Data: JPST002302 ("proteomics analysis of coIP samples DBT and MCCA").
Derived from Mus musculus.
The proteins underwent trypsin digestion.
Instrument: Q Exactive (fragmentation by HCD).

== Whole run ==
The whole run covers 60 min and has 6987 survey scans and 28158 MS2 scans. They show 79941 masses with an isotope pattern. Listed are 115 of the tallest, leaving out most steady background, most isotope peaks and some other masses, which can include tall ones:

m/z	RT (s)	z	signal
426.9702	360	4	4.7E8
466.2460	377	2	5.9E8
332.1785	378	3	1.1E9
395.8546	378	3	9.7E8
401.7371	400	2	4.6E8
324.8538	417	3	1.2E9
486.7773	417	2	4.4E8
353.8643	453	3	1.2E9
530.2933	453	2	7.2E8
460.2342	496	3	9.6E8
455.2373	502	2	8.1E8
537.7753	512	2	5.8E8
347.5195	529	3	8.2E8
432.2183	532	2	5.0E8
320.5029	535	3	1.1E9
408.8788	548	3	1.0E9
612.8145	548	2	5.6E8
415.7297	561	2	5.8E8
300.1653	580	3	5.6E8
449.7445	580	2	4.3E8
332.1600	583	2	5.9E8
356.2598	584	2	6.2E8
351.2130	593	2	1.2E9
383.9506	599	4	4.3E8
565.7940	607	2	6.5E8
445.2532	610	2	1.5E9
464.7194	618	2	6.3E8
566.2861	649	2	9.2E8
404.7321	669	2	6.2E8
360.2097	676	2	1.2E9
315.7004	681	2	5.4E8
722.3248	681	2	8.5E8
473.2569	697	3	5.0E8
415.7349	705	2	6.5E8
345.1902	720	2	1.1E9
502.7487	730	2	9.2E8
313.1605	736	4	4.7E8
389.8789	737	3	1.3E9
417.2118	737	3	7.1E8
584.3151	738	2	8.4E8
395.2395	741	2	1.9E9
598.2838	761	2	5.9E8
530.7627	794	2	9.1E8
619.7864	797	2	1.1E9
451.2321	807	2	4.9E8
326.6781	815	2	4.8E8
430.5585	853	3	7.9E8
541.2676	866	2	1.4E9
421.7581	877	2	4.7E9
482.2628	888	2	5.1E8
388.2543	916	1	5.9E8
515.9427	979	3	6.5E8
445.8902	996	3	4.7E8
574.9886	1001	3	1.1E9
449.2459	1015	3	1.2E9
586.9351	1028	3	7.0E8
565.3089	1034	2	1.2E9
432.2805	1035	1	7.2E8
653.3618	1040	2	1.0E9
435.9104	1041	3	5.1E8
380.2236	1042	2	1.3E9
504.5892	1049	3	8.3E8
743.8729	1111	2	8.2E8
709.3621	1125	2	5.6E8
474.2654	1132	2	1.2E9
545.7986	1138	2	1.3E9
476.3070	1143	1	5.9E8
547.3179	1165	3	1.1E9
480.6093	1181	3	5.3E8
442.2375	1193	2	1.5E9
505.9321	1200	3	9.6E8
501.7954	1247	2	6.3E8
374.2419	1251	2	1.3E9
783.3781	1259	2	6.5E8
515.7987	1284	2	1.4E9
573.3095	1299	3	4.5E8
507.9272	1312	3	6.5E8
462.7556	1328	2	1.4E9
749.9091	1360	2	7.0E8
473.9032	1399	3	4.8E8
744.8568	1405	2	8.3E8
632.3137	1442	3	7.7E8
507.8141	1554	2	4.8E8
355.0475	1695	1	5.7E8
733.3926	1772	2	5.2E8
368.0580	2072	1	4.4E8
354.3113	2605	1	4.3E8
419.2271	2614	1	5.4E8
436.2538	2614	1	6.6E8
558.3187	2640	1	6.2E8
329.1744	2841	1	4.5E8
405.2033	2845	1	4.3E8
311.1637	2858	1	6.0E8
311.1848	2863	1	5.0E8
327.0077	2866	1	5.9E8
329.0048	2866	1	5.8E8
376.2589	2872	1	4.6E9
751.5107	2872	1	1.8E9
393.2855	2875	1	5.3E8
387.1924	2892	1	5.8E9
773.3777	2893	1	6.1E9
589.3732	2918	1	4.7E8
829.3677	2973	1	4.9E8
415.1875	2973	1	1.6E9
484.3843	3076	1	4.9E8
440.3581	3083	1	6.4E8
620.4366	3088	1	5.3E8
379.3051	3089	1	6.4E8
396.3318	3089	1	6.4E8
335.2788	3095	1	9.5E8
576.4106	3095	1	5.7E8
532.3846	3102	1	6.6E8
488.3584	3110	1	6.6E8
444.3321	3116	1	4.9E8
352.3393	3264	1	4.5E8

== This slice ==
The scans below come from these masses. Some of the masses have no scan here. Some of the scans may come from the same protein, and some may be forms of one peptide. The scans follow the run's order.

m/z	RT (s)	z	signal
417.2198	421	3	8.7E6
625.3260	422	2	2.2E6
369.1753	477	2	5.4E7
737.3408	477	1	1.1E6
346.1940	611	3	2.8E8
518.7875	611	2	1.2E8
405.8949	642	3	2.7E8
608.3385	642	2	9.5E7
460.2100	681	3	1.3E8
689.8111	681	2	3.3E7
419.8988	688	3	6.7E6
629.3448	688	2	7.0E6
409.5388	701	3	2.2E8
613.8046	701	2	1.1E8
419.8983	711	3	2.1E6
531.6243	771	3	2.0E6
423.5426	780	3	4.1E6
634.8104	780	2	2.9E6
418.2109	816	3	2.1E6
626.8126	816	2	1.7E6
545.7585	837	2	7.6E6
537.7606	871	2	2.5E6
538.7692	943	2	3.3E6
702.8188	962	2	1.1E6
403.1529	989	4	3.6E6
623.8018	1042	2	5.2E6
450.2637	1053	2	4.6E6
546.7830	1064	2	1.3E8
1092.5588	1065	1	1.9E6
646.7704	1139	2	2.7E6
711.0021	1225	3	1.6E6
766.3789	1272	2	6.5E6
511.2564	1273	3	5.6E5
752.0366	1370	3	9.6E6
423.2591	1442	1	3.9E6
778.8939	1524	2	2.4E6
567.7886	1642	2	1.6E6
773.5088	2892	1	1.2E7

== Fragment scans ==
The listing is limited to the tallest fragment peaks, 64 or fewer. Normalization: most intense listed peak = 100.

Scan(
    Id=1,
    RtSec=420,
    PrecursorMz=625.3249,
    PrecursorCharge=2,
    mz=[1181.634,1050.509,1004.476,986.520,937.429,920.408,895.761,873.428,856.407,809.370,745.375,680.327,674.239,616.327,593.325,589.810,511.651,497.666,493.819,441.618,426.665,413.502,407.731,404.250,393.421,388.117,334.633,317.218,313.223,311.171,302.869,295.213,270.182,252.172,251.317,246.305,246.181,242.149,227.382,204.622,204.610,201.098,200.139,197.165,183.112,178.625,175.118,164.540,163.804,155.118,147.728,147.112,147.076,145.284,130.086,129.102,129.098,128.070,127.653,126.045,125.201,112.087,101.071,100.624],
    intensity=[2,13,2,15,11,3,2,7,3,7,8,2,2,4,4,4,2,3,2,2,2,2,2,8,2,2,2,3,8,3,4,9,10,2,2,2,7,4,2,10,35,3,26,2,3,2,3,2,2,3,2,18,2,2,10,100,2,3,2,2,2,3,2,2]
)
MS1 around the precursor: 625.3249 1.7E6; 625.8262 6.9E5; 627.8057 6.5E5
Peak labels:
ion	m/z
y1	147.11
y2	246.18
y3	317.22
y4	404.25
y6	680.33
y7	809.37
y8	937.43
y9	1050.51
y10^2	589.81
b2	200.14
b3	313.22
b9	1004.48
y1-H2O	129.10
y1-NH3	130.09
y6-CH4SO	616.33
y7-CH4SO	745.38
y8-CH4SO	873.43
y8-NH3	920.41
y9-CH4SO	986.52
b2-NH3	183.11
b3-H2O	295.21
parent-CH4SO^2	593.33
Imm-Q	101.07
ID: AKLQEM[Oxidation]ESAVK
Confidence: 99%
Lower-ranked matches: none
From: Myosin-9 (Myh9, Q8VDD5)

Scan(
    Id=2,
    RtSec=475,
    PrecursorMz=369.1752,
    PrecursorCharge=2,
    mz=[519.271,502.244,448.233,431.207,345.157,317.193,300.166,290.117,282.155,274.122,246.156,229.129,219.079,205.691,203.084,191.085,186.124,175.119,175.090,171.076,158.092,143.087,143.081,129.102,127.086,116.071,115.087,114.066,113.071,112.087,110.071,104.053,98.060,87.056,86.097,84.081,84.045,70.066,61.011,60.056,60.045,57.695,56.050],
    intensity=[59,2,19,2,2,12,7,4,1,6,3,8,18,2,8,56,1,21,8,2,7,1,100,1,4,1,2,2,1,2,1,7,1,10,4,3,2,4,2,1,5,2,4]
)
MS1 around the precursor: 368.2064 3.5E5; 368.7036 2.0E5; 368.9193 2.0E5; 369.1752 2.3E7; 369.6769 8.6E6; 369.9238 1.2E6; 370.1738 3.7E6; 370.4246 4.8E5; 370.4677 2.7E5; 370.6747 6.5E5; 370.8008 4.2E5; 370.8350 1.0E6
Peak labels:
ion	m/z
y1	175.12
y2	246.16
y3	317.19
y4	448.23
y5	519.27
b2	219.08
b3	290.12
y1-NH3	158.09
y2-NH3	229.13
y3-NH3	300.17
y4-NH3	431.21
y5-NH3	502.24
a1	60.05
a2	191.09
AA-CO internal	115.09
AA internal	143.08
MA-CO internal	175.09
MA internal	203.08
AMA internal	274.12
AMAA internal	345.16
Imm-M	104.05
Imm-R-NH3	112.09
ID: SMAMAAR
Confidence: 99%
Lower-ranked matches: none
From: Myosin-9 (Myh9, Q8VDD5)

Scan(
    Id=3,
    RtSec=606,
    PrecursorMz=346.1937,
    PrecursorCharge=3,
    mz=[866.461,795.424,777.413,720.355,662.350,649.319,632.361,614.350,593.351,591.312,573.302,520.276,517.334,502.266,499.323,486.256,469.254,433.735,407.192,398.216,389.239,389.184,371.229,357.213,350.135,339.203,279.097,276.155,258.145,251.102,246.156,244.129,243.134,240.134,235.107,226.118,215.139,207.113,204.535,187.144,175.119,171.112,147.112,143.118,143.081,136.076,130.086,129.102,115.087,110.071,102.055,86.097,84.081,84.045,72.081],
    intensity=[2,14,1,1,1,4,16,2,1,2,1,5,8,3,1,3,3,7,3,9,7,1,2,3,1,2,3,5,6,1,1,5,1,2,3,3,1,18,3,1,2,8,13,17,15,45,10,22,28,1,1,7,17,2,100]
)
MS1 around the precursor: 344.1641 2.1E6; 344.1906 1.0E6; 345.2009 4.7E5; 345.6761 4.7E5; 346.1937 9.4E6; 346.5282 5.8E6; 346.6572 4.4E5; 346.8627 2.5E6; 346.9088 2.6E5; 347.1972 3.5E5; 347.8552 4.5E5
Peak labels:
ion	m/z
y1	147.11
y2	276.16
y3	389.24
y4	517.33
y5	632.36
y6	795.42
y6^2	398.22
y7	866.46
y7^2	433.74
y8^2	469.25
b2	171.11
y1-H2O	129.10
y1-NH3	130.09
y2-H2O	258.15
y3-H2O	371.23
y4-H2O	499.32
y5-H2O	614.35
y6-H2O	777.41
a2	143.12
AA-CO internal	115.09
AA internal	143.08
AY-CO internal	207.11
LE-CO internal	215.14
AY internal	235.11
LE internal	243.13
DK internal	244.13
YD-CO internal	251.10
YD internal	279.10
AYD internal	350.14
DKL internal	357.21
YDK internal	407.19
DKLE internal	486.26
YDKL internal	520.28
Imm-V	72.08
Imm-E-H2O	84.05
Imm-K-NH3	84.08
Imm-L/I	86.10
Imm-E	102.06
Imm-Y	136.08
ID: VAAYDKLEK
Confidence: 99%
Lower-ranked matches: none
From: Myosin-9 (Myh9, Q8VDD5)

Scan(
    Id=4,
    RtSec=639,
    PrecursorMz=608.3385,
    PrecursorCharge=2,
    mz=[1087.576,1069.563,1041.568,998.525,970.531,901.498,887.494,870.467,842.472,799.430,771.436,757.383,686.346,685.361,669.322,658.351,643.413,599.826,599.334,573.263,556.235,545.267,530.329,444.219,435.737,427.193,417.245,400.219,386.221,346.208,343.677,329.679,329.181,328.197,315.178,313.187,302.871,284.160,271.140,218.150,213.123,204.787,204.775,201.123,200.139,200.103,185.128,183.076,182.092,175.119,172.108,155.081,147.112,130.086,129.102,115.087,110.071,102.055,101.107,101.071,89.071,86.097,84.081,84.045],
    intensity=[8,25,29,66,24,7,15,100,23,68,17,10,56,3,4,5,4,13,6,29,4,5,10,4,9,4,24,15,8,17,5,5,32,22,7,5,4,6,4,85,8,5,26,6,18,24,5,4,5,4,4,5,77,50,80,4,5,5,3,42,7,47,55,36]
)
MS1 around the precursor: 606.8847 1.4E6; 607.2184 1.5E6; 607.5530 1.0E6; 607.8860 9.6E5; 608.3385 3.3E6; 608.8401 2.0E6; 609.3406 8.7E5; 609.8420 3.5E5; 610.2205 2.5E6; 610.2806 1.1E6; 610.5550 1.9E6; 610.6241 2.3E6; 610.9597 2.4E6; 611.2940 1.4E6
Peak labels:
ion	m/z
y1	147.11
y2	218.15
y3	346.21
y4	417.25
y5	530.33
y6	643.41
y8	901.50
b3	315.18
b4	444.22
b5	573.26
b6	686.35
b6^2	343.68
b7	799.43
b7^2	400.22
b8	870.47
b8^2	435.74
b9	998.53
b10	1069.56
y1-H2O	129.10
y1-NH3	130.09
y2-H2O	200.14
y2-NH3	201.12
y3-H2O	328.20
y3-NH3	329.18
b4-NH3	427.19
b5-NH3	556.24
b6-NH3	669.32
a5	545.27
a6	658.35
a7	771.44
a8	842.47
a9	970.53
a10	1041.57
parent-H2O^2	599.33
parent-NH3^2	599.83
AQ-CO internal	172.11
LA internal	185.13
AQ internal	200.10
AQA internal	271.14
LAQ internal	313.19
Imm-E-H2O	84.05
Imm-K-NH3	84.08
Imm-L/I	86.10
Imm-Q	101.07
Imm-K	101.11
Imm-E	102.06
ID: ASREEILAQAK
Confidence: 99%
Lower-ranked matches: none
From: Myosin-9 (Myh9, Q8VDD5)

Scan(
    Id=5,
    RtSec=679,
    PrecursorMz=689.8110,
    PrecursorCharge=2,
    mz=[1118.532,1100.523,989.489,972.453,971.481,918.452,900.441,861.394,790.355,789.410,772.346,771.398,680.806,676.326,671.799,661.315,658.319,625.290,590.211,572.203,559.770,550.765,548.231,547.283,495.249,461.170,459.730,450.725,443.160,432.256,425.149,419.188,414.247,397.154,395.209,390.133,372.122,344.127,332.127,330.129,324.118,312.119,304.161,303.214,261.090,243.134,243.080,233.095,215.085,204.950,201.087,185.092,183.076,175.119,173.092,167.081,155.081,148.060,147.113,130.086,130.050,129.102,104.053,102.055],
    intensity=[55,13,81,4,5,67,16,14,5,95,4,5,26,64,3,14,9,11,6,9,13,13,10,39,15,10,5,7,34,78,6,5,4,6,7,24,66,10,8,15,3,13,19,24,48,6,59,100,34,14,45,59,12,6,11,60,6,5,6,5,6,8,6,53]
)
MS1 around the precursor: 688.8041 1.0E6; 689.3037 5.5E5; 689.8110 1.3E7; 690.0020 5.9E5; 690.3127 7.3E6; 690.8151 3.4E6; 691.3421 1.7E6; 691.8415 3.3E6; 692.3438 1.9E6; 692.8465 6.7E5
Peak labels:
ion	m/z
y1	147.11
y2	303.21
y3	432.26
y4	547.28
y5	676.33
y6	789.41
y6^2	395.21
y7	918.45
y7^2	459.73
y8	989.49
y8^2	495.25
y9	1118.53
y9^2	559.77
y10^2	625.29
b2	261.09
b3	390.13
b4	461.17
b5	590.21
y1-H2O	129.10
y1-NH3	130.09
y3-H2O	414.25
y5-H2O	658.32
y6-H2O	771.40
y7-H2O	900.44
y7-H2O^2	450.73
y8-H2O	971.48
y9-H2O	1100.52
y9-H2O^2	550.77
b2-H2O	243.08
b3-H2O	372.12
b4-H2O	443.16
b5-H2O	572.20
a1	102.06
a2	233.10
parent-H2O^2	680.81
EA-CO internal	173.09
EA-H2O internal	183.08
EA internal	201.09
EL internal	243.13
EAE-H2O internal	312.12
EAE internal	330.13
MEA internal	332.13
Imm-M	104.05
ID: EMEAELEDERK
Confidence: 99%
Lower-ranked matches: none
From: Myosin-9 (Myh9, Q8VDD5)

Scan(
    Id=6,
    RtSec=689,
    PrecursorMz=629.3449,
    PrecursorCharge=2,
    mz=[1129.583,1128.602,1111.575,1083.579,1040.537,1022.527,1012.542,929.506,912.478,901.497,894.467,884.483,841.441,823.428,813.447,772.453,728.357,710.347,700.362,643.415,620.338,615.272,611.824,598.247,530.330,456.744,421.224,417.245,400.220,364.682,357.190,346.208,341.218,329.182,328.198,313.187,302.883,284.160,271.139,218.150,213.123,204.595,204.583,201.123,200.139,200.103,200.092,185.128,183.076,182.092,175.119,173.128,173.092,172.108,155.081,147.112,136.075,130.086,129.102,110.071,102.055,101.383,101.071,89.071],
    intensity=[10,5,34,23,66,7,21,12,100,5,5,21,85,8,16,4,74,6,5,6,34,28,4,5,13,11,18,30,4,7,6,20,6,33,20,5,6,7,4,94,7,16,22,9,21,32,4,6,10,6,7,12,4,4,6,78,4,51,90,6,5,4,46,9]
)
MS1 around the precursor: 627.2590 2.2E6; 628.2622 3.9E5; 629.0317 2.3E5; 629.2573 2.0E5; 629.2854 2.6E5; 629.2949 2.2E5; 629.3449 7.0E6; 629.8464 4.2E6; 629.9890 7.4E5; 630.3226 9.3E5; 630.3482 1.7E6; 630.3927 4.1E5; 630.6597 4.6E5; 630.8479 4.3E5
Against scan 4, this peptide measures about 42.01 Da heavier. The peaks in common include scan 4's y1, y2, y3, y4, y5, y6 and y8. Shifted by that mass, divided by the ion's charge: scan 4's b3 to 357.19, b5 to 615.27, b6 to 728.36, b6^2 to 364.68, b7 to 841.44.
Peak labels:
ion	m/z
y1	147.11
y2	218.15
y3	346.21
y4	417.25
y5	530.33
y6	643.42
y7	772.45
y8	901.50
b3	357.19
b5	615.27
b6	728.36
b6^2	364.68
b7	841.44
b7^2	421.22
b8	912.48
b8^2	456.74
b9	1040.54
b10	1111.58
y1-H2O	129.10
y1-NH3	130.09
y2-H2O	200.14
y2-NH3	201.12
y3-H2O	328.20
y3-NH3	329.18
y4-NH3	400.22
b2-H2O	183.08
b5-NH3	598.25
b6-H2O	710.35
b7-H2O	823.43
b8-H2O	894.47
b9-H2O	1022.53
a2	173.09
a6	700.36
a7	813.45
a8	884.48
a9	1012.54
a10	1083.58
parent-H2O^2	620.34
AQ-CO internal	172.11
LA internal	185.13
AQ internal	200.10
AQA internal	271.14
LAQ internal	313.19
Imm-Q	101.07
Imm-E	102.06
ID: [Acetyl]-ASREEILAQAK
Confidence: 90%
Lower-ranked matches: none
From: Myosin-9 (Myh9, Q8VDD5)

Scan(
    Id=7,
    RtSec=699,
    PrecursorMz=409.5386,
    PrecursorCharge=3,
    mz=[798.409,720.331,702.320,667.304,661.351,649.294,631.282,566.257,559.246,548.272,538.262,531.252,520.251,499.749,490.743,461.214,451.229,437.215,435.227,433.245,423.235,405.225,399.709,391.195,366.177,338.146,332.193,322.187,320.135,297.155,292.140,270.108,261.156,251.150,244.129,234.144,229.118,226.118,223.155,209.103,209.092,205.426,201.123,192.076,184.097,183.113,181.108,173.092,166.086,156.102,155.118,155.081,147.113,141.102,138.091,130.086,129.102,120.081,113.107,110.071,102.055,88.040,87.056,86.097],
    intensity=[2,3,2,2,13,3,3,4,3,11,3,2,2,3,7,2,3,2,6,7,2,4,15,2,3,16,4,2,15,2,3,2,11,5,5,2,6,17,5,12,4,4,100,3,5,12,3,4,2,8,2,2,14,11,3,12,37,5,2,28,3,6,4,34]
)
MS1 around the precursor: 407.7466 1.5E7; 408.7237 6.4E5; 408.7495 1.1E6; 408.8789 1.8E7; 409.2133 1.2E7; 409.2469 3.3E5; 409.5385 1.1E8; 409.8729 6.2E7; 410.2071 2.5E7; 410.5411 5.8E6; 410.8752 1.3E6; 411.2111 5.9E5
Peak labels:
ion	m/z
y1	147.11
y2	261.16
y3	332.19
y4	433.25
y5	548.27
y6	661.35
y7	798.41
y7^2	399.71
y8^2	435.23
y9^2	499.75
b2	229.12
b5	566.26
y1-H2O	129.10
y1-NH3	130.09
y2-NH3	244.13
y7-NH3^2	391.20
y9-H2O^2	490.74
a1	88.04
a2	201.12
a5	538.26
TA-H2O internal	155.08
TA internal	173.09
AH-CO internal	181.11
AH internal	209.10
HI-CO internal	223.16
HI internal	251.15
EAH-H2O internal	320.14
AHI internal	322.19
EAH internal	338.15
HID internal	366.18
AHID internal	437.22
LEAH internal	451.23
Imm-L/I	86.10
Imm-N	87.06
Imm-E	102.06
Imm-H	110.07
ID: DLEAHIDTANK
Confidence: 99%
Lower-ranked matches: none
From: Myosin-9 (Myh9, Q8VDD5)

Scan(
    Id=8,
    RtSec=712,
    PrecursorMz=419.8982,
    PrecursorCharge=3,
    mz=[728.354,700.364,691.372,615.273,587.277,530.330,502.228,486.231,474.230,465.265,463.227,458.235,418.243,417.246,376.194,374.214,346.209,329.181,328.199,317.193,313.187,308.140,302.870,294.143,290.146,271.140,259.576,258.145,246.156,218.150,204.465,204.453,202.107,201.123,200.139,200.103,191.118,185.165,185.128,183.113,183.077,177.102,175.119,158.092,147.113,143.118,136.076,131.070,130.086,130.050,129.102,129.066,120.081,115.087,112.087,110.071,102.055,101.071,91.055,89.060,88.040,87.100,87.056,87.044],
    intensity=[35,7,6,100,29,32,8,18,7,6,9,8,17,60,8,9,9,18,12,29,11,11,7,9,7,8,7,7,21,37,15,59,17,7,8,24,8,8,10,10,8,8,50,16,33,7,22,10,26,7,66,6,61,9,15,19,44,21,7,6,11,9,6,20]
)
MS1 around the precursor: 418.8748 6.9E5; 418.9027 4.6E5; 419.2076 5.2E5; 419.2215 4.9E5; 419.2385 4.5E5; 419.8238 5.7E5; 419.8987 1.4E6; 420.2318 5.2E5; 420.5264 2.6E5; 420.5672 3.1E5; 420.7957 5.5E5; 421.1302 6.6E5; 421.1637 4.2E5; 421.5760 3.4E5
Same neutral mass as scan 6, at another charge and at about the same time. Shared peaks include that scan's b5, b6, y1, y2, y3, y4 and y5.
Peak labels:
ion	m/z
y1	147.11
y2	218.15
y3	346.21
y4	417.25
y5	530.33
b4	486.23
b5	615.27
b5^2	308.14
b6	728.35
y1-H2O	129.10
y1-NH3	130.09
y2-H2O	200.14
y2-NH3	201.12
y3-H2O	328.20
y3-NH3	329.18
b2-H2O	183.08
a4	458.24
a5	587.28
a6	700.36
AQA internal	271.14
LAQ internal	313.19
SREE internal	502.23
Imm-Q	101.07
Imm-E	102.06
Imm-R-NH3	112.09
ID: [Acetyl]-ASREEILAQAK
Confidence: 80%
Lower-ranked matches: none
From: Myosin-9 (Myh9, Q8VDD5), if the peptide is right

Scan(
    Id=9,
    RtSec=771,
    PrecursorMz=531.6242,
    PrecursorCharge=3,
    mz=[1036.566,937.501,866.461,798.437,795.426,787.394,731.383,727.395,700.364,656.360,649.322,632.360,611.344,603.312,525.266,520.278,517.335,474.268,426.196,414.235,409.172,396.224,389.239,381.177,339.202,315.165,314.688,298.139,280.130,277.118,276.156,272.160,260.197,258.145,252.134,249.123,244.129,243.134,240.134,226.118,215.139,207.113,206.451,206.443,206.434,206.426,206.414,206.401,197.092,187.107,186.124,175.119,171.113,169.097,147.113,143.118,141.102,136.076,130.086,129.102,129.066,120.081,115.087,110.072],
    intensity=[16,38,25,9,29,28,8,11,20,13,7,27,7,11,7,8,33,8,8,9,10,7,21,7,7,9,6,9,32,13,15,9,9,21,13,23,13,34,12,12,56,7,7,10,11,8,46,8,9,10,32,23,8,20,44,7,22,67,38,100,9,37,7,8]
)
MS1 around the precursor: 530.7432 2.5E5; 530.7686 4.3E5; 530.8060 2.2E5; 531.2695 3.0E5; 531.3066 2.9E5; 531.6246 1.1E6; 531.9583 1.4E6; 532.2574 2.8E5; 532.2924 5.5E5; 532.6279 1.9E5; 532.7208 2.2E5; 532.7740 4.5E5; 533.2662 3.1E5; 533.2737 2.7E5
Relative to scan 3, the neutral mass is about 556.29 Da heavier. Recurring here: that scan's y1, y2, y3, y4, y5, y6 and y7. Moved by the same mass: that scan's b2 to 727.40 (b6 here).
Peak labels:
ion	m/z
y1	147.11
y2	276.16
y3	389.24
y4	517.34
y5	632.36
y6	795.43
y7	866.46
y8	937.50
y9	1036.57
y10^2	611.34
b2	243.13
b5	656.36
b6	727.40
b7	798.44
y1-H2O	129.10
y1-NH3	130.09
y2-H2O	258.15
y12-H2O^2	731.38
a2	215.14
VA-CO internal	143.12
VA internal	171.11
DK internal	244.13
EK[Carbamidomethyl] internal	315.17
EK[Carbamidomethyl]V-H2O internal	396.22
EK[Carbamidomethyl]V internal	414.24
YDKL internal	520.28
Imm-Y	136.08
ID: LEEK[Carbamidomethyl]VAAYDKLEK
Confidence: 90%
Lower-ranked matches: none
From: Myosin-9 (Myh9, Q8VDD5)

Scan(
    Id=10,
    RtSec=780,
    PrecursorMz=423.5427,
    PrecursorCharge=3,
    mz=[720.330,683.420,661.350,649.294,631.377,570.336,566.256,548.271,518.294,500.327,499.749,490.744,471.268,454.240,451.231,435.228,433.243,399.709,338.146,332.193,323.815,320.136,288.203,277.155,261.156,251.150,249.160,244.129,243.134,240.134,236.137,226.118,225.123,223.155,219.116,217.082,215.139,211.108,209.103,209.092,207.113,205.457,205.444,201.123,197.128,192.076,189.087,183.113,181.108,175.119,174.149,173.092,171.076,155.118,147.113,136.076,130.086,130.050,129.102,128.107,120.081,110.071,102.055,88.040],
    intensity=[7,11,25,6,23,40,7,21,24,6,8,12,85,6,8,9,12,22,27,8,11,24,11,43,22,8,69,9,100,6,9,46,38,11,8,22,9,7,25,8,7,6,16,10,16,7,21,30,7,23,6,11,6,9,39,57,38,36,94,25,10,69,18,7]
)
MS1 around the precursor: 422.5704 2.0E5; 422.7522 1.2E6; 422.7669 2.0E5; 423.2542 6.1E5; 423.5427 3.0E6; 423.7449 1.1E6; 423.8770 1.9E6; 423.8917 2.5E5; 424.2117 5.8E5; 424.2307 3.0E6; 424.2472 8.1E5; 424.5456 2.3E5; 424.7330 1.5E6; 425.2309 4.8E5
Against scan 7, this peptide measures about 42.01 Da heavier. The peaks in common include scan 7's y2, y3, y4, y5, y6, y7^2, y8^2 and y9^2.
Peak labels:
ion	m/z
y1	147.11
y2	261.16
y3	332.19
y4	433.24
y5	548.27
y6	661.35
y7^2	399.71
y8^2	435.23
y9^2	499.75
y1-H2O	129.10
y1-NH3	130.09
y2-NH3	244.13
y9-H2O^2	490.74
a1	130.05
a2	243.13
EAH-H2O internal	320.14
EAH internal	338.15
LEAH internal	451.23
Imm-D	88.04
Imm-E	102.06
Imm-H	110.07
ID: [Acetyl]-DLEAHIDTANK
Confidence: 85%
Lower-ranked matches: none
From: Myosin-9 (Myh9, Q8VDD5)

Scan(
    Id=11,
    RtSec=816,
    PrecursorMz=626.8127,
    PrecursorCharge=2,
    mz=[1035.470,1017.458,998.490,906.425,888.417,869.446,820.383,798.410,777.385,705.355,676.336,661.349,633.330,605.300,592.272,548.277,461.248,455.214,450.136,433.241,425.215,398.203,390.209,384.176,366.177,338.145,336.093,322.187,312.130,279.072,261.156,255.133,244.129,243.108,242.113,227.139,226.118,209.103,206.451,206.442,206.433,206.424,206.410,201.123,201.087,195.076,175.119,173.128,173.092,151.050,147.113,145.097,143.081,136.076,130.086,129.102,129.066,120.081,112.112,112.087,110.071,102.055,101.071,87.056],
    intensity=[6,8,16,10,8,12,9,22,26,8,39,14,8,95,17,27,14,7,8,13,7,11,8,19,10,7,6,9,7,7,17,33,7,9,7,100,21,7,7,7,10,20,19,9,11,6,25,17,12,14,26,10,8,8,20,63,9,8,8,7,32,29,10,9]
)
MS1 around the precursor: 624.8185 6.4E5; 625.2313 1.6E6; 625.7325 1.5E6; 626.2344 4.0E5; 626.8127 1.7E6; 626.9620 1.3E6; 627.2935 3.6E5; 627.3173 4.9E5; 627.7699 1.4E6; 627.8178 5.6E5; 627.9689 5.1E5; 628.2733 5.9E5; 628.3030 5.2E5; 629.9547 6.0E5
Relative to scan 7, this peptide measures about 26.02 Da heavier. Recurring here: that scan's y1, y2, y4, y6 and y7. Shifted by that mass: that scan's b2 to 255.13, b5 to 592.27.
Peak labels:
ion	m/z
y1	147.11
y2	261.16
y4	433.24
y6	661.35
y7	798.41
y8	869.45
y9	998.49
b2	255.13
b3	384.18
b4	455.21
b5	592.27
b6	705.36
b7	820.38
y1-H2O	129.10
y1-NH3	130.09
y2-NH3	244.13
a2	227.14
AHI internal	322.19
EAH internal	338.15
HID internal	366.18
Imm-N	87.06
Imm-E	102.06
Imm-H	110.07
ID: [Delta:H(2)C(2)]-DLEAHIDTANK
Confidence: 85%
Lower-ranked matches: none
From: Myosin-9 (Myh9, Q8VDD5)

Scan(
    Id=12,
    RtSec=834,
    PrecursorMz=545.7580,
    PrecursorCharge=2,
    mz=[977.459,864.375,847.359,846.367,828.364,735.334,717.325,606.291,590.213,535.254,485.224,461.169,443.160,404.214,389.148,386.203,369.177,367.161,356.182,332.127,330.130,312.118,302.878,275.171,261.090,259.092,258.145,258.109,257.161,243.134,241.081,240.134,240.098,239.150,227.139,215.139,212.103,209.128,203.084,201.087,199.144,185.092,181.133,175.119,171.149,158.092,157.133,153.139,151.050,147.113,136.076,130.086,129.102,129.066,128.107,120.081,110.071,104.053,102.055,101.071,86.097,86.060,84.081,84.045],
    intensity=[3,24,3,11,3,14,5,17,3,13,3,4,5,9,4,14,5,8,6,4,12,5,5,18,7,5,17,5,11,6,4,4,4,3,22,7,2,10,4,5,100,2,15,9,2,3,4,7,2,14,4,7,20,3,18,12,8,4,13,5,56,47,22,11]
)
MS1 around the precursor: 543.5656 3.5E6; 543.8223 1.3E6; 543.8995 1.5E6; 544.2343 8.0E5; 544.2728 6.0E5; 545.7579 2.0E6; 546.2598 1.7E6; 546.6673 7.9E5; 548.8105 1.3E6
Peak labels:
ion	m/z
y1	147.11
y2	275.17
y3	404.21
y4	535.25
y5	606.29
y6	735.33
y7	864.38
y8	977.46
b2	227.14
b3	356.18
b4	485.22
y1-H2O	129.10
y1-NH3	130.09
y2-H2O	257.16
y2-NH3	258.15
y3-H2O	386.20
y6-H2O	717.33
y7-H2O	846.37
b2-H2O	209.13
a1	86.06
a2	199.14
EA internal	201.09
AM internal	203.08
LE-CO internal	215.14
EQ-H2O internal	240.10
EE-H2O internal	241.08
LE internal	243.13
EQ internal	258.11
EE internal	259.09
ME internal	261.09
EEA-H2O internal	312.12
EEA internal	330.13
EAM internal	332.13
MEQ internal	389.15
EEAM internal	461.17
Imm-E-H2O	84.05
Imm-K-NH3	84.08
Imm-L/I	86.10
Imm-Q	101.07
Imm-E	102.06
Imm-M	104.05
ID: [Acetyl]-ALEEAMEQK
Confidence: 85%
Lower-ranked matches: none
From: Myosin-9 (Myh9, Q8VDD5)

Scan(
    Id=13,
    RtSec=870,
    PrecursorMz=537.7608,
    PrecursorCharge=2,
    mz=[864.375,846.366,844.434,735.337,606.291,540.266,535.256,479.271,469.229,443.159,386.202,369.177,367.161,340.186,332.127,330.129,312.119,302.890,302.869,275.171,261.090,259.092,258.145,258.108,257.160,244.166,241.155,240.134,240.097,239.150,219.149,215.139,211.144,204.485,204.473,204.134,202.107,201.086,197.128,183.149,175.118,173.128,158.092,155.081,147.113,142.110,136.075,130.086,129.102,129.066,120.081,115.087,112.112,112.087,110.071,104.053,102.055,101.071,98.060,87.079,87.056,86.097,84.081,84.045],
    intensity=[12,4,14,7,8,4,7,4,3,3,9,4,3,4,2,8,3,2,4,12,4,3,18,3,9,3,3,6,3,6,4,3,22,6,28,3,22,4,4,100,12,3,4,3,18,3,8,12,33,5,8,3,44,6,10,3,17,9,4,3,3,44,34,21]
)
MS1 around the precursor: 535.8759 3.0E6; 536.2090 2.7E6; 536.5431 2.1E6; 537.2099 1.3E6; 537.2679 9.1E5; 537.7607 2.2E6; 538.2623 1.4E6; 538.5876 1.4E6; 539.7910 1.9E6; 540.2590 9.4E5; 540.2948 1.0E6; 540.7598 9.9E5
Compared with scan 12, the neutral mass is about 15.99 Da lighter. Recurring here: scan 12's y1, y2, y4, y5, y6 and y7. Moved by the same mass: scan 12's b2 to 211.14, b3 to 340.19, b4 to 469.23.
Peak labels:
ion	m/z
y1	147.11
y2	275.17
y4	535.26
y5	606.29
y6	735.34
y7	864.38
b1	98.06
b2	211.14
b3	340.19
b4	469.23
b5	540.27
y1-H2O	129.10
y1-NH3	130.09
y2-H2O	257.16
y2-NH3	258.15
y3-H2O	386.20
y7-H2O	846.37
a2	183.15
EA internal	201.09
EQ-H2O internal	240.10
EQ internal	258.11
EE internal	259.09
ME internal	261.09
EEA-H2O internal	312.12
EEA internal	330.13
EAM internal	332.13
Imm-E-H2O	84.05
Imm-K-NH3	84.08
Imm-L/I	86.10
Imm-Q	101.07
Imm-E	102.06
Imm-M	104.05
ID: [Delta:H(2)C(2)]-ALEEAMEQK
Confidence: 90%
Lower-ranked matches: none
From: Myosin-9 (Myh9, Q8VDD5)

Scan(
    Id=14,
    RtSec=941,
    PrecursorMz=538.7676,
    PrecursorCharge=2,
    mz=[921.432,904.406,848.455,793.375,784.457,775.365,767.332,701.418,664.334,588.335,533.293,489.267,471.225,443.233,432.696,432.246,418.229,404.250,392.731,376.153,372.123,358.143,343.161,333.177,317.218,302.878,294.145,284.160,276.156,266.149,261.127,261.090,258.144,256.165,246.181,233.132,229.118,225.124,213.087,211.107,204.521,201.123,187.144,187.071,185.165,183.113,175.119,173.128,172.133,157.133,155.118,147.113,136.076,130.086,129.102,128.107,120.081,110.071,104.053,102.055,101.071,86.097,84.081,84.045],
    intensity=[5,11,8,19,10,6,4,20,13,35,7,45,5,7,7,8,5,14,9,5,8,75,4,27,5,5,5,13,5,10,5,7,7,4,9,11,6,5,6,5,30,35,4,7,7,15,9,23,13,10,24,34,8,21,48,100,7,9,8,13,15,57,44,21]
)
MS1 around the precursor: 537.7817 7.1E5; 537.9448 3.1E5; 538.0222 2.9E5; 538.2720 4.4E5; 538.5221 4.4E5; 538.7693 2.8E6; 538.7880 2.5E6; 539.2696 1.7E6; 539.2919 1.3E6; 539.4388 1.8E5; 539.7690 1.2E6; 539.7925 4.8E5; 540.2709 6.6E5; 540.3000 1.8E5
Relative to scan 1, this peptide measures about 173.11 Da lighter. Shared peaks include that scan's y1, y2, y3 and y4.
Peak labels:
ion	m/z
y1	147.11
y2	246.18
y3	317.22
y4	404.25
y5	533.29
y6	664.33
y7	793.38
y8	921.43
b2	284.16
y1-H2O	129.10
y1-NH3	130.09
y5-H2O^2	258.14
y7-H2O	775.37
y8-NH3	904.41
b2-H2O	266.15
a1	128.11
a2	256.17
Imm-E-H2O	84.05
Imm-K-NH3	84.08
Imm-L/I	86.10
Imm-Q	101.07
Imm-E	102.06
Imm-M	104.05
ID: [Acetyl]-LQEMESAVK
Confidence: 85%
Lower-ranked matches: none
From: Myosin-9 (Myh9, Q8VDD5)

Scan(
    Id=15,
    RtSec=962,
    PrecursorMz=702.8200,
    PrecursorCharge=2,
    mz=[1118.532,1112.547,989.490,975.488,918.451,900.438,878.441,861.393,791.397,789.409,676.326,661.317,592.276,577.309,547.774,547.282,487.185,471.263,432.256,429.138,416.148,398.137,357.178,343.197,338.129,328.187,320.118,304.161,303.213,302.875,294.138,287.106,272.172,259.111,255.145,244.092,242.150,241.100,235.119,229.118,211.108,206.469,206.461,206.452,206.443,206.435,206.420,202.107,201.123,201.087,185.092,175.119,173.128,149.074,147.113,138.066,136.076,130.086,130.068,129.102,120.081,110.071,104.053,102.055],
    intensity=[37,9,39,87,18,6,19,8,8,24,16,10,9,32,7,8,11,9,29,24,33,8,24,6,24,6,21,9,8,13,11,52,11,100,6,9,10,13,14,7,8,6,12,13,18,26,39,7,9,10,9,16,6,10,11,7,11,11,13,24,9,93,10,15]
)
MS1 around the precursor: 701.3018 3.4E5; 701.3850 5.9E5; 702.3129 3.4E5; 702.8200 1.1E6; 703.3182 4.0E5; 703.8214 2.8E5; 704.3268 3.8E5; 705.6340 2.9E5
Relative to scan 5, this peptide measures about 26.02 Da heavier. The peaks in common include that scan's y2, y3, y4, y5, y6, y7, y8 and y9. Moved by the same mass: scan 5's b2 to 287.11, b3 to 416.15, b4 to 487.19.
Peak labels:
ion	m/z
y1	147.11
y2	303.21
y3	432.26
y4	547.28
y5	676.33
y6	789.41
y7	918.45
y8	989.49
y9	1118.53
b2	287.11
b3	416.15
b4	487.19
y1-H2O	129.10
y1-NH3	130.09
y7-H2O	900.44
b3-H2O	398.14
a2	259.11
Imm-E	102.06
Imm-M	104.05
ID: [Delta:H(2)C(2)]-EMEAELEDERK
Confidence: 85%
Lower-ranked matches: none
From: Myosin-9 (Myh9, Q8VDD5)

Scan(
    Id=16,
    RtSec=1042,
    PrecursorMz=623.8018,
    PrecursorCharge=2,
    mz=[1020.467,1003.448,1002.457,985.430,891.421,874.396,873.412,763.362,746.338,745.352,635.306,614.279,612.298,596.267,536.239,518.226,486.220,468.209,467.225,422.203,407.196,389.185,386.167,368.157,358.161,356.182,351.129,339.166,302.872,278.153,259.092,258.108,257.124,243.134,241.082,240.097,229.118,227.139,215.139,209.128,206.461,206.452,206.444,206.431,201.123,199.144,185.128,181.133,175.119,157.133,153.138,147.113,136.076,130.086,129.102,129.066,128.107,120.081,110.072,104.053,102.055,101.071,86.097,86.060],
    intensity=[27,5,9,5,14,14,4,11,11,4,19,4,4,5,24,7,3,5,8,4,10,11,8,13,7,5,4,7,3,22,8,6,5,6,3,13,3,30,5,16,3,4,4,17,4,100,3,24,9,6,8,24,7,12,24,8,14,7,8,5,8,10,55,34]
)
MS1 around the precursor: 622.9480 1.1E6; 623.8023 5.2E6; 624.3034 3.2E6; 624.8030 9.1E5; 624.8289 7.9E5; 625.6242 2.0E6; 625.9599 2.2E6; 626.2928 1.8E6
Peak labels:
ion	m/z
y1	147.11
y2	278.15
y3	407.20
y4	536.24
y5	635.31
y6	763.36
y7	891.42
y8	1020.47
b2	227.14
b3	356.18
b5	612.30
y1-H2O	129.10
y1-NH3	130.09
y3-H2O	389.19
y4-H2O	518.23
y6-H2O	745.35
y6-NH3	746.34
y7-H2O	873.41
y7-NH3	874.40
y8-H2O	1002.46
y8-NH3	1003.45
b2-H2O	209.13
a1	86.06
a2	199.14
VE-CO internal	201.12
LE-CO internal	215.14
VE internal	229.12
EQ-H2O internal	240.10
EE-H2O internal	241.08
LE internal	243.13
QQ internal	257.12
EQ internal	258.11
EE internal	259.09
VEE internal	358.16
EQQ-H2O internal	368.16
EQQ internal	386.17
QVEE internal	486.22
Imm-L/I	86.10
Imm-Q	101.07
Imm-E	102.06
Imm-M	104.05
ID: [Acetyl]-ALEQQVEEMK
Confidence: 85%
Lower-ranked matches: none
From: Myosin-9 (Myh9, Q8VDD5)

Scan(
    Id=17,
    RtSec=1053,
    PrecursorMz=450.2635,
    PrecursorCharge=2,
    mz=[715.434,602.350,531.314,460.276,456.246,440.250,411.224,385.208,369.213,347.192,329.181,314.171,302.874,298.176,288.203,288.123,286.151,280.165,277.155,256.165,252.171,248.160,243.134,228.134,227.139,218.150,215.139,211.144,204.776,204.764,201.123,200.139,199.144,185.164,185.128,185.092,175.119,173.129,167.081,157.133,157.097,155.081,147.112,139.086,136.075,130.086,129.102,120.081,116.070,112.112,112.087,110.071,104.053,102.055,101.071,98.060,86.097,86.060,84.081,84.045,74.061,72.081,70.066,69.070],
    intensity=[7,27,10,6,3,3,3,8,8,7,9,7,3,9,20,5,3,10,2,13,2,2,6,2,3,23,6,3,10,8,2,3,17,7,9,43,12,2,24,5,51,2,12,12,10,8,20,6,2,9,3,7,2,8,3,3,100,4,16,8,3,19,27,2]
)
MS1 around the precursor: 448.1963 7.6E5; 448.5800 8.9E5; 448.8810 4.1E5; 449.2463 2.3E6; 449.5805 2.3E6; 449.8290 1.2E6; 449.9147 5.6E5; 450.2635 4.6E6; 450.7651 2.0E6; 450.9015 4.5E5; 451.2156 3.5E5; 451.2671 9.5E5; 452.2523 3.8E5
Peak labels:
ion	m/z
y1	147.11
y2	218.15
y3	347.19
y4	460.28
y5	531.31
y6	602.35
y7	715.43
b1	98.06
b2	185.09
b3	298.18
b4	369.21
b5	440.25
y1-H2O	129.10
y1-NH3	130.09
y2-H2O	200.14
y2-NH3	201.12
y3-H2O	329.18
b2-H2O	167.08
b3-H2O	280.17
a1	70.07
a2	157.10
IA-CO internal	157.13
IA internal	185.13
LE-CO internal	215.14
LE internal	243.13
IAA internal	256.17
ALE internal	314.17
AALE internal	385.21
Imm-E-H2O	84.05
Imm-K-NH3	84.08
Imm-L/I	86.10
Imm-E	102.06
ID: [Delta:H(2)C(2)]-ASIAALEAK
Confidence: 85%
Lower-ranked matches: none
From: Myosin-9 (Myh9, Q8VDD5)

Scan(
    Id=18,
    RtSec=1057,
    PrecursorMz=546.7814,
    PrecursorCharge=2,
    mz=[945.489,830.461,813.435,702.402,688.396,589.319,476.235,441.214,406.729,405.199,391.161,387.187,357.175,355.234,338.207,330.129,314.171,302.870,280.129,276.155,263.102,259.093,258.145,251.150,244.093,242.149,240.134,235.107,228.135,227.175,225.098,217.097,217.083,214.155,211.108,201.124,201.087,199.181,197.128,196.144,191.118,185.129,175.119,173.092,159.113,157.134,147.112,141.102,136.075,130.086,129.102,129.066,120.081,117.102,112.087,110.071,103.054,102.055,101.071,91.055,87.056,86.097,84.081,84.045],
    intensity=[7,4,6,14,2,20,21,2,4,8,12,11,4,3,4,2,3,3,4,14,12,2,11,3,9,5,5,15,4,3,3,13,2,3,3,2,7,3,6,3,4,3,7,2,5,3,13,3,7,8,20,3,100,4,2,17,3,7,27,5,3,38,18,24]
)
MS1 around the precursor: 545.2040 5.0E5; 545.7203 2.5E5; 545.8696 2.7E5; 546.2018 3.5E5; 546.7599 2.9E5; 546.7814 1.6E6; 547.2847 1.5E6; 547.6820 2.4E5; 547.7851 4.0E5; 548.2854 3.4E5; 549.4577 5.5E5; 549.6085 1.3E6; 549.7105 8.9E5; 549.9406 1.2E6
Peak labels:
ion	m/z
y1	147.11
y2	276.16
y3	405.20
y4	476.24
y5	589.32
y6	702.40
y7	830.46
y8	945.49
b2	263.10
b3	391.16
y1-H2O	129.10
y1-NH3	130.09
y2-H2O	258.15
y3-H2O	387.19
y7-NH3	813.44
y7-H2O^2	406.73
a2	235.11
LA-CO internal	157.13
AE-CO internal	173.09
LA internal	185.13
LL-CO internal	199.18
AE internal	201.09
QL-CO internal	214.16
LL internal	227.18
QL internal	242.15
DQ internal	244.09
EE internal	259.09
LAE internal	314.17
AEE internal	330.13
QLL internal	355.23
DQL internal	357.18
Imm-E-H2O	84.05
Imm-K-NH3	84.08
Imm-L/I	86.10
Imm-Q	101.07
Imm-E	102.06
Imm-F	120.08
ID: FDQLLAEEK
Confidence: 99%
Lower-ranked matches: none
From: Myosin-9 (Myh9, Q8VDD5) (or a close relative)

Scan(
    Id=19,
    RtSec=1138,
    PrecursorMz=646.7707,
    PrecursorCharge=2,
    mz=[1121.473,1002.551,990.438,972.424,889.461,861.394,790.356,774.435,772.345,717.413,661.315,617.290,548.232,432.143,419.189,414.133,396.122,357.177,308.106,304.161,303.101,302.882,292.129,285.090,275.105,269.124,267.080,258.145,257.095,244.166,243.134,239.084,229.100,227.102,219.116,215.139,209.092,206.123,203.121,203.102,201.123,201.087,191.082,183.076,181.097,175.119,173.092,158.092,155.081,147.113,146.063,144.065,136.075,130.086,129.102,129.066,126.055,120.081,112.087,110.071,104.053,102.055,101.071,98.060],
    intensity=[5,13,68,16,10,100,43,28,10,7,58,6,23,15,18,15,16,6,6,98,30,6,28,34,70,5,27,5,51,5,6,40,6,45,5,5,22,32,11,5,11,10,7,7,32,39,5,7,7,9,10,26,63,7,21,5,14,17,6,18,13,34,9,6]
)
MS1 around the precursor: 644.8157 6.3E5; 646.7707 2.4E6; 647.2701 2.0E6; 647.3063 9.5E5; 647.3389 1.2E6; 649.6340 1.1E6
Peak labels:
ion	m/z
y1	175.12
y2	304.16
y3	419.19
y4	548.23
y5	661.32
y6	790.36
y7	861.39
y8	990.44
y9	1121.47
b2	303.10
b3	432.14
y1-NH3	158.09
y6-H2O	772.35
y8-H2O	972.42
b2-H2O	285.09
b3-H2O	414.13
a1	144.07
a2	275.11
EA-CO internal	173.09
EA-H2O internal	183.08
EA internal	201.09
EL-CO internal	215.14
EL internal	243.13
Imm-E	102.06
Imm-M	104.05
Imm-R-NH3	112.09
ID: [Acetyl]-EMEAELEDER
Confidence: 80%
Lower-ranked matches: none
From: Myosin-9 (Myh9, Q8VDD5), if the peptide is right

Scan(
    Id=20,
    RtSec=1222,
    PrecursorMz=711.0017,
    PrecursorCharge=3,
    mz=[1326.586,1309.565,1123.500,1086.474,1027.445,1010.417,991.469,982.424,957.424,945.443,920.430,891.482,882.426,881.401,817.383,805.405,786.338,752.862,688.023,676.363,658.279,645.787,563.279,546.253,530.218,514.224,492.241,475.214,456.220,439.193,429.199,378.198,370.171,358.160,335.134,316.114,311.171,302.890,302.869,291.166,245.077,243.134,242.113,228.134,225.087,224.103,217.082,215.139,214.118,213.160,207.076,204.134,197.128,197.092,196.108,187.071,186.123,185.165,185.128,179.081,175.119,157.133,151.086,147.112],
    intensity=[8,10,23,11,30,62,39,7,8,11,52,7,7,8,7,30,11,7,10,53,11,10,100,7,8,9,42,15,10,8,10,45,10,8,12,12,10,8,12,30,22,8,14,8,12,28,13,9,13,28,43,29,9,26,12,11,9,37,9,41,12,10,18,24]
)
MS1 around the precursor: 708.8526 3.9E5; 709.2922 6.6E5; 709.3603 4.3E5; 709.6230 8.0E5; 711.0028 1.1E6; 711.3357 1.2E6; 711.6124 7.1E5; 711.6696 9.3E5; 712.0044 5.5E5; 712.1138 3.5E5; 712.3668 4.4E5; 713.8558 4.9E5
Peak labels:
ion	m/z
y1	147.11
y2	204.13
y3	291.17
y4	378.20
y5	492.24
y6	563.28
y7	676.36
y8	805.41
y9	920.43
y10	991.47
y14^2	752.86
y15^2	817.38
y17^2	945.44
b2	242.11
b3	370.17
b8	1027.45
b8^2	514.22
b11	1326.59
y2-H2O	186.12
y5-NH3	475.21
y6-NH3	546.25
b2-H2O	224.10
b2-NH3	225.09
b8-NH3	1010.42
b9-NH3	1123.50
b11-NH3	1309.57
a2	214.12
LA-CO internal	157.13
LA internal	185.13
AD internal	187.07
EL-CO internal	215.14
DE-CO internal	217.08
EL internal	243.13
DE internal	245.08
ADE internal	316.11
DEL internal	358.16
DELA internal	429.20
ERDE internal	530.22
ID: [Acetyl]-QAQQERDELADEIANSSGK
Confidence: 50%
Lower-ranked matches: none
From: Myosin-9 (Myh9, Q8VDD5), if the peptide is right

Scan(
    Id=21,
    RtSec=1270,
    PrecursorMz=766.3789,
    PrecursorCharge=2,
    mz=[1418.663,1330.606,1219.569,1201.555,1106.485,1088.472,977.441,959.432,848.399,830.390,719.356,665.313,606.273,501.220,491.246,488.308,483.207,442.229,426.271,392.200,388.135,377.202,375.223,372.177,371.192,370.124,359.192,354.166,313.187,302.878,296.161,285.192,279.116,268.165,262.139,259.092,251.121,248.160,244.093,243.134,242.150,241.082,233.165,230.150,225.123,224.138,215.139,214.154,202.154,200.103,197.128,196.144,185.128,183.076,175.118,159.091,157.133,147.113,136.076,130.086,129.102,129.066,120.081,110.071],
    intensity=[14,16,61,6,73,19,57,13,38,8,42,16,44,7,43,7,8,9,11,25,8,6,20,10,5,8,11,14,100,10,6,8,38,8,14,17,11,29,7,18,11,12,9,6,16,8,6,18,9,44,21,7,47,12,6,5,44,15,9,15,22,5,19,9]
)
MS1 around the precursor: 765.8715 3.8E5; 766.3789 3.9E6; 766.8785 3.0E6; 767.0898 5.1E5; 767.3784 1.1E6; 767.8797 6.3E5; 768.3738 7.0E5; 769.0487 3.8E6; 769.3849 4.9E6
Peak labels:
ion	m/z
y1	147.11
y2	248.16
y3	377.20
y4	491.25
y5	606.27
y6	719.36
y7	848.40
y8	977.44
y9	1106.49
y10	1219.57
y12	1418.66
b2	185.13
b3	313.19
b4	426.27
y1-H2O	129.10
y1-NH3	130.09
y2-H2O	230.15
y3-H2O	359.19
y7-H2O	830.39
y8-H2O	959.43
y9-H2O	1088.47
y10-H2O	1201.56
y11-NH3	1330.61
y11-H2O^2	665.31
b3-NH3	296.16
a2	157.13
a3	285.19
AQ internal	200.10
QL-CO internal	214.15
LE-CO internal	215.14
LE-H2O internal	225.12
EE-H2O internal	241.08
QL internal	242.15
LE internal	243.13
NE internal	244.09
EE internal	259.09
LEE-H2O internal	354.17
EEQ[Deamidated]-H2O internal	370.12
QLE internal	371.19
LEE internal	372.18
EEQ[Deamidated] internal	388.14
AQLE internal	442.23
LEEQ[Deamidated] internal	501.22
ID: IAQLEEQ[Deamidated]LDNETK
Confidence: 99%
Lower-ranked matches: none
From: Myosin-9 (Myh9, Q8VDD5)

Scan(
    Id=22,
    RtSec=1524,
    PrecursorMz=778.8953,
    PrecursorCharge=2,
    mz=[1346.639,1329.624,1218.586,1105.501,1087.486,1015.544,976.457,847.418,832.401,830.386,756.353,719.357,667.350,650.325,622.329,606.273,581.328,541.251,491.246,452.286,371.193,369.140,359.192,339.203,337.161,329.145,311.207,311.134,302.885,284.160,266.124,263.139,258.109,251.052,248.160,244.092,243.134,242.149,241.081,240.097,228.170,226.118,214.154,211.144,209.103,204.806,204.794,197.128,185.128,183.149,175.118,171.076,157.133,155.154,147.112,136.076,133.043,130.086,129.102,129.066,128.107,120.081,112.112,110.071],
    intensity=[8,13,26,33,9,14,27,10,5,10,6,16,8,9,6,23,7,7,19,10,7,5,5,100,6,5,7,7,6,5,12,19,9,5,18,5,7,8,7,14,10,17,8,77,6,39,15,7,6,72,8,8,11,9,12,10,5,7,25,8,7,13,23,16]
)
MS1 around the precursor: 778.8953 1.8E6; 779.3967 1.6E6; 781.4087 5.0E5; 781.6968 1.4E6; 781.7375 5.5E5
Relative to scan 21, this peptide measures about 25.03 Da heavier. Recurring here: that scan's y1, y2, y4, y5 and y6.
Peak labels:
ion	m/z
y1	147.11
y2	248.16
y4	491.25
y5	606.27
y6	719.36
y7	847.42
y8	976.46
y9	1105.50
y10	1218.59
y11	1346.64
b2	211.14
b3	339.20
b4	452.29
b5	581.33
y1-H2O	129.10
y1-NH3	130.09
y3-H2O	359.19
y7-NH3	830.39
y9-H2O	1087.49
y11-NH3	1329.62
a1	112.11
a2	183.15
a3	311.21
QL-CO internal	214.15
EQ-H2O internal	240.10
QL internal	242.15
LE internal	243.13
NE internal	244.09
EQ internal	258.11
QLE internal	371.19
ID: [Delta:H(2)C(2)]-IAQLEEQLDNETK
Confidence: 85%
Lower-ranked matches: none
From: Myosin-9 (Myh9, Q8VDD5)

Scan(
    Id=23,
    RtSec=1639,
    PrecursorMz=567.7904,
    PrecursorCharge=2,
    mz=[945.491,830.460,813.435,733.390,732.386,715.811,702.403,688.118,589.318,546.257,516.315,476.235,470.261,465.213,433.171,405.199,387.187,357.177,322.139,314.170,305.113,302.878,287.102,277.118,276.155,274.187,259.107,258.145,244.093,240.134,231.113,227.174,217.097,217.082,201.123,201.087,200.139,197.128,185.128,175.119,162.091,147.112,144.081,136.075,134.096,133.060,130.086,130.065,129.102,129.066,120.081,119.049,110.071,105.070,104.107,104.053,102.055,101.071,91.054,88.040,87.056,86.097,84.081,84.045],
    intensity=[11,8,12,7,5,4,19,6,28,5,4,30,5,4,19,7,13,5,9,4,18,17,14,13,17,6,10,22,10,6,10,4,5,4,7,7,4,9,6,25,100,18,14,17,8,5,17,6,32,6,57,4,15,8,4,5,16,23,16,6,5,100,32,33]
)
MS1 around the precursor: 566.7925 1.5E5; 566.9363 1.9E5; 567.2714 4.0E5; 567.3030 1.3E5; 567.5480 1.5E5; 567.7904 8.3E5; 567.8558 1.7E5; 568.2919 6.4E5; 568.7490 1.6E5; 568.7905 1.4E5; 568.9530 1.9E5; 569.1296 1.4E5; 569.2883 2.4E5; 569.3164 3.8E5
Relative to scan 18, this peptide measures about 42.02 Da heavier. Recurring here: scan 18's y1, y2, y3, y4, y5, y6, y7 and y8. Shifted by that mass: that scan's b2 to 305.11, b3 to 433.17.
Peak labels:
ion	m/z
y1	147.11
y2	276.16
y3	405.20
y4	476.24
y5	589.32
y6	702.40
y7	830.46
y8	945.49
b2	305.11
b3	433.17
b4	546.26
y1-H2O	129.10
y1-NH3	130.09
y2-H2O	258.15
y3-H2O	387.19
y7-NH3	813.44
b2-H2O	287.10
a1	162.09
a2	277.12
LA internal	185.13
AE internal	201.09
LL internal	227.17
DQ internal	244.09
LAE internal	314.17
DQL internal	357.18
DQLL internal	470.26
Imm-E-H2O	84.05
Imm-K-NH3	84.08
Imm-L/I	86.10
Imm-D	88.04
Imm-Q	101.07
Imm-E	102.06
Imm-F	120.08
ID: [Acetyl]-FDQLLAEEK
Confidence: 90%
Lower-ranked matches: none
From: Myosin-9 (Myh9, Q8VDD5) (or a close relative)

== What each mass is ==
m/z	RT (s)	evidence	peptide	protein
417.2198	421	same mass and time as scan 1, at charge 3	AKLQEM[Oxidation]ESAVK	Myh9
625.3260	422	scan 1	AKLQEM[Oxidation]ESAVK	Myh9
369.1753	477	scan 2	SMAMAAR	Myh9
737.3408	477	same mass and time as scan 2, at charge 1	SMAMAAR	Myh9
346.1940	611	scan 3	VAAYDKLEK	Myh9
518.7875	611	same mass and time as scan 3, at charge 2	VAAYDKLEK	Myh9
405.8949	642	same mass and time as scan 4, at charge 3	ASREEILAQAK	Myh9
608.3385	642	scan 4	ASREEILAQAK	Myh9
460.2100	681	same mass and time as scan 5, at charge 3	EMEAELEDERK	Myh9
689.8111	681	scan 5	EMEAELEDERK	Myh9
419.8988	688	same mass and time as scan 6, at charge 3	[Acetyl]-ASREEILAQAK	Myh9
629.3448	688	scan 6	[Acetyl]-ASREEILAQAK	Myh9
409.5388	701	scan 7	DLEAHIDTANK	Myh9
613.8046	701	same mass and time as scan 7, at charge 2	DLEAHIDTANK	Myh9
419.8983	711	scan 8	[Acetyl]-ASREEILAQAK (uncertain)	Myh9, if the peptide is right
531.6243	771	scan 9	LEEK[Carbamidomethyl]VAAYDKLEK	Myh9
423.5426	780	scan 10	[Acetyl]-DLEAHIDTANK	Myh9
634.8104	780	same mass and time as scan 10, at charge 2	[Acetyl]-DLEAHIDTANK	Myh9
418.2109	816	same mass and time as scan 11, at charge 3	[Delta:H(2)C(2)]-DLEAHIDTANK	Myh9
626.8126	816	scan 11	[Delta:H(2)C(2)]-DLEAHIDTANK	Myh9
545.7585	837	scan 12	[Acetyl]-ALEEAMEQK	Myh9
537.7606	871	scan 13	[Delta:H(2)C(2)]-ALEEAMEQK	Myh9
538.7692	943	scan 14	[Acetyl]-LQEMESAVK	Myh9
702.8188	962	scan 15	[Delta:H(2)C(2)]-EMEAELEDERK	Myh9
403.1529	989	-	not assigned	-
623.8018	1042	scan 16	[Acetyl]-ALEQQVEEMK	Myh9
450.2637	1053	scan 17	[Delta:H(2)C(2)]-ASIAALEAK	Myh9
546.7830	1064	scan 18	FDQLLAEEK	Myh9 (or a close relative)
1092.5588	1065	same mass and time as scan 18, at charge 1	FDQLLAEEK	Myh9 (or a close relative)
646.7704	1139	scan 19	[Acetyl]-EMEAELEDER (uncertain)	Myh9, if the peptide is right
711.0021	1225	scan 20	[Acetyl]-QAQQERDELADEIANSSGK (only a guess)	Myh9, if the peptide is right
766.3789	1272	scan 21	IAQLEEQ[Deamidated]LDNETK	Myh9
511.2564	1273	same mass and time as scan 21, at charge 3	IAQLEEQ[Deamidated]LDNETK	Myh9
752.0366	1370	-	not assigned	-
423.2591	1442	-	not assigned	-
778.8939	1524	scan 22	[Delta:H(2)C(2)]-IAQLEEQLDNETK	Myh9
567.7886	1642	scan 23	[Acetyl]-FDQLLAEEK	Myh9 (or a close relative)
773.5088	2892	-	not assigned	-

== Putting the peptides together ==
- Scans 1, 2, 3, 4, 5, 6, 7, 9, 10, 11, 12, 13, 14, 15, 16, 17, 18, 21, 22 and 23: 13 peptides of Myosin-9 (Myh9, Q8VDD5). These scans cover residues 1401-1413, 1446-1454, 1484-1492, 1529-1538, 1593-1603, 1606-1612, 1621-1631, 1659-1669, 1792-1802 and 1807-1828 of its 1960 residues. 1 of the peptides could also come from a close relative. Scans 8, 19 and 20 may belong here too.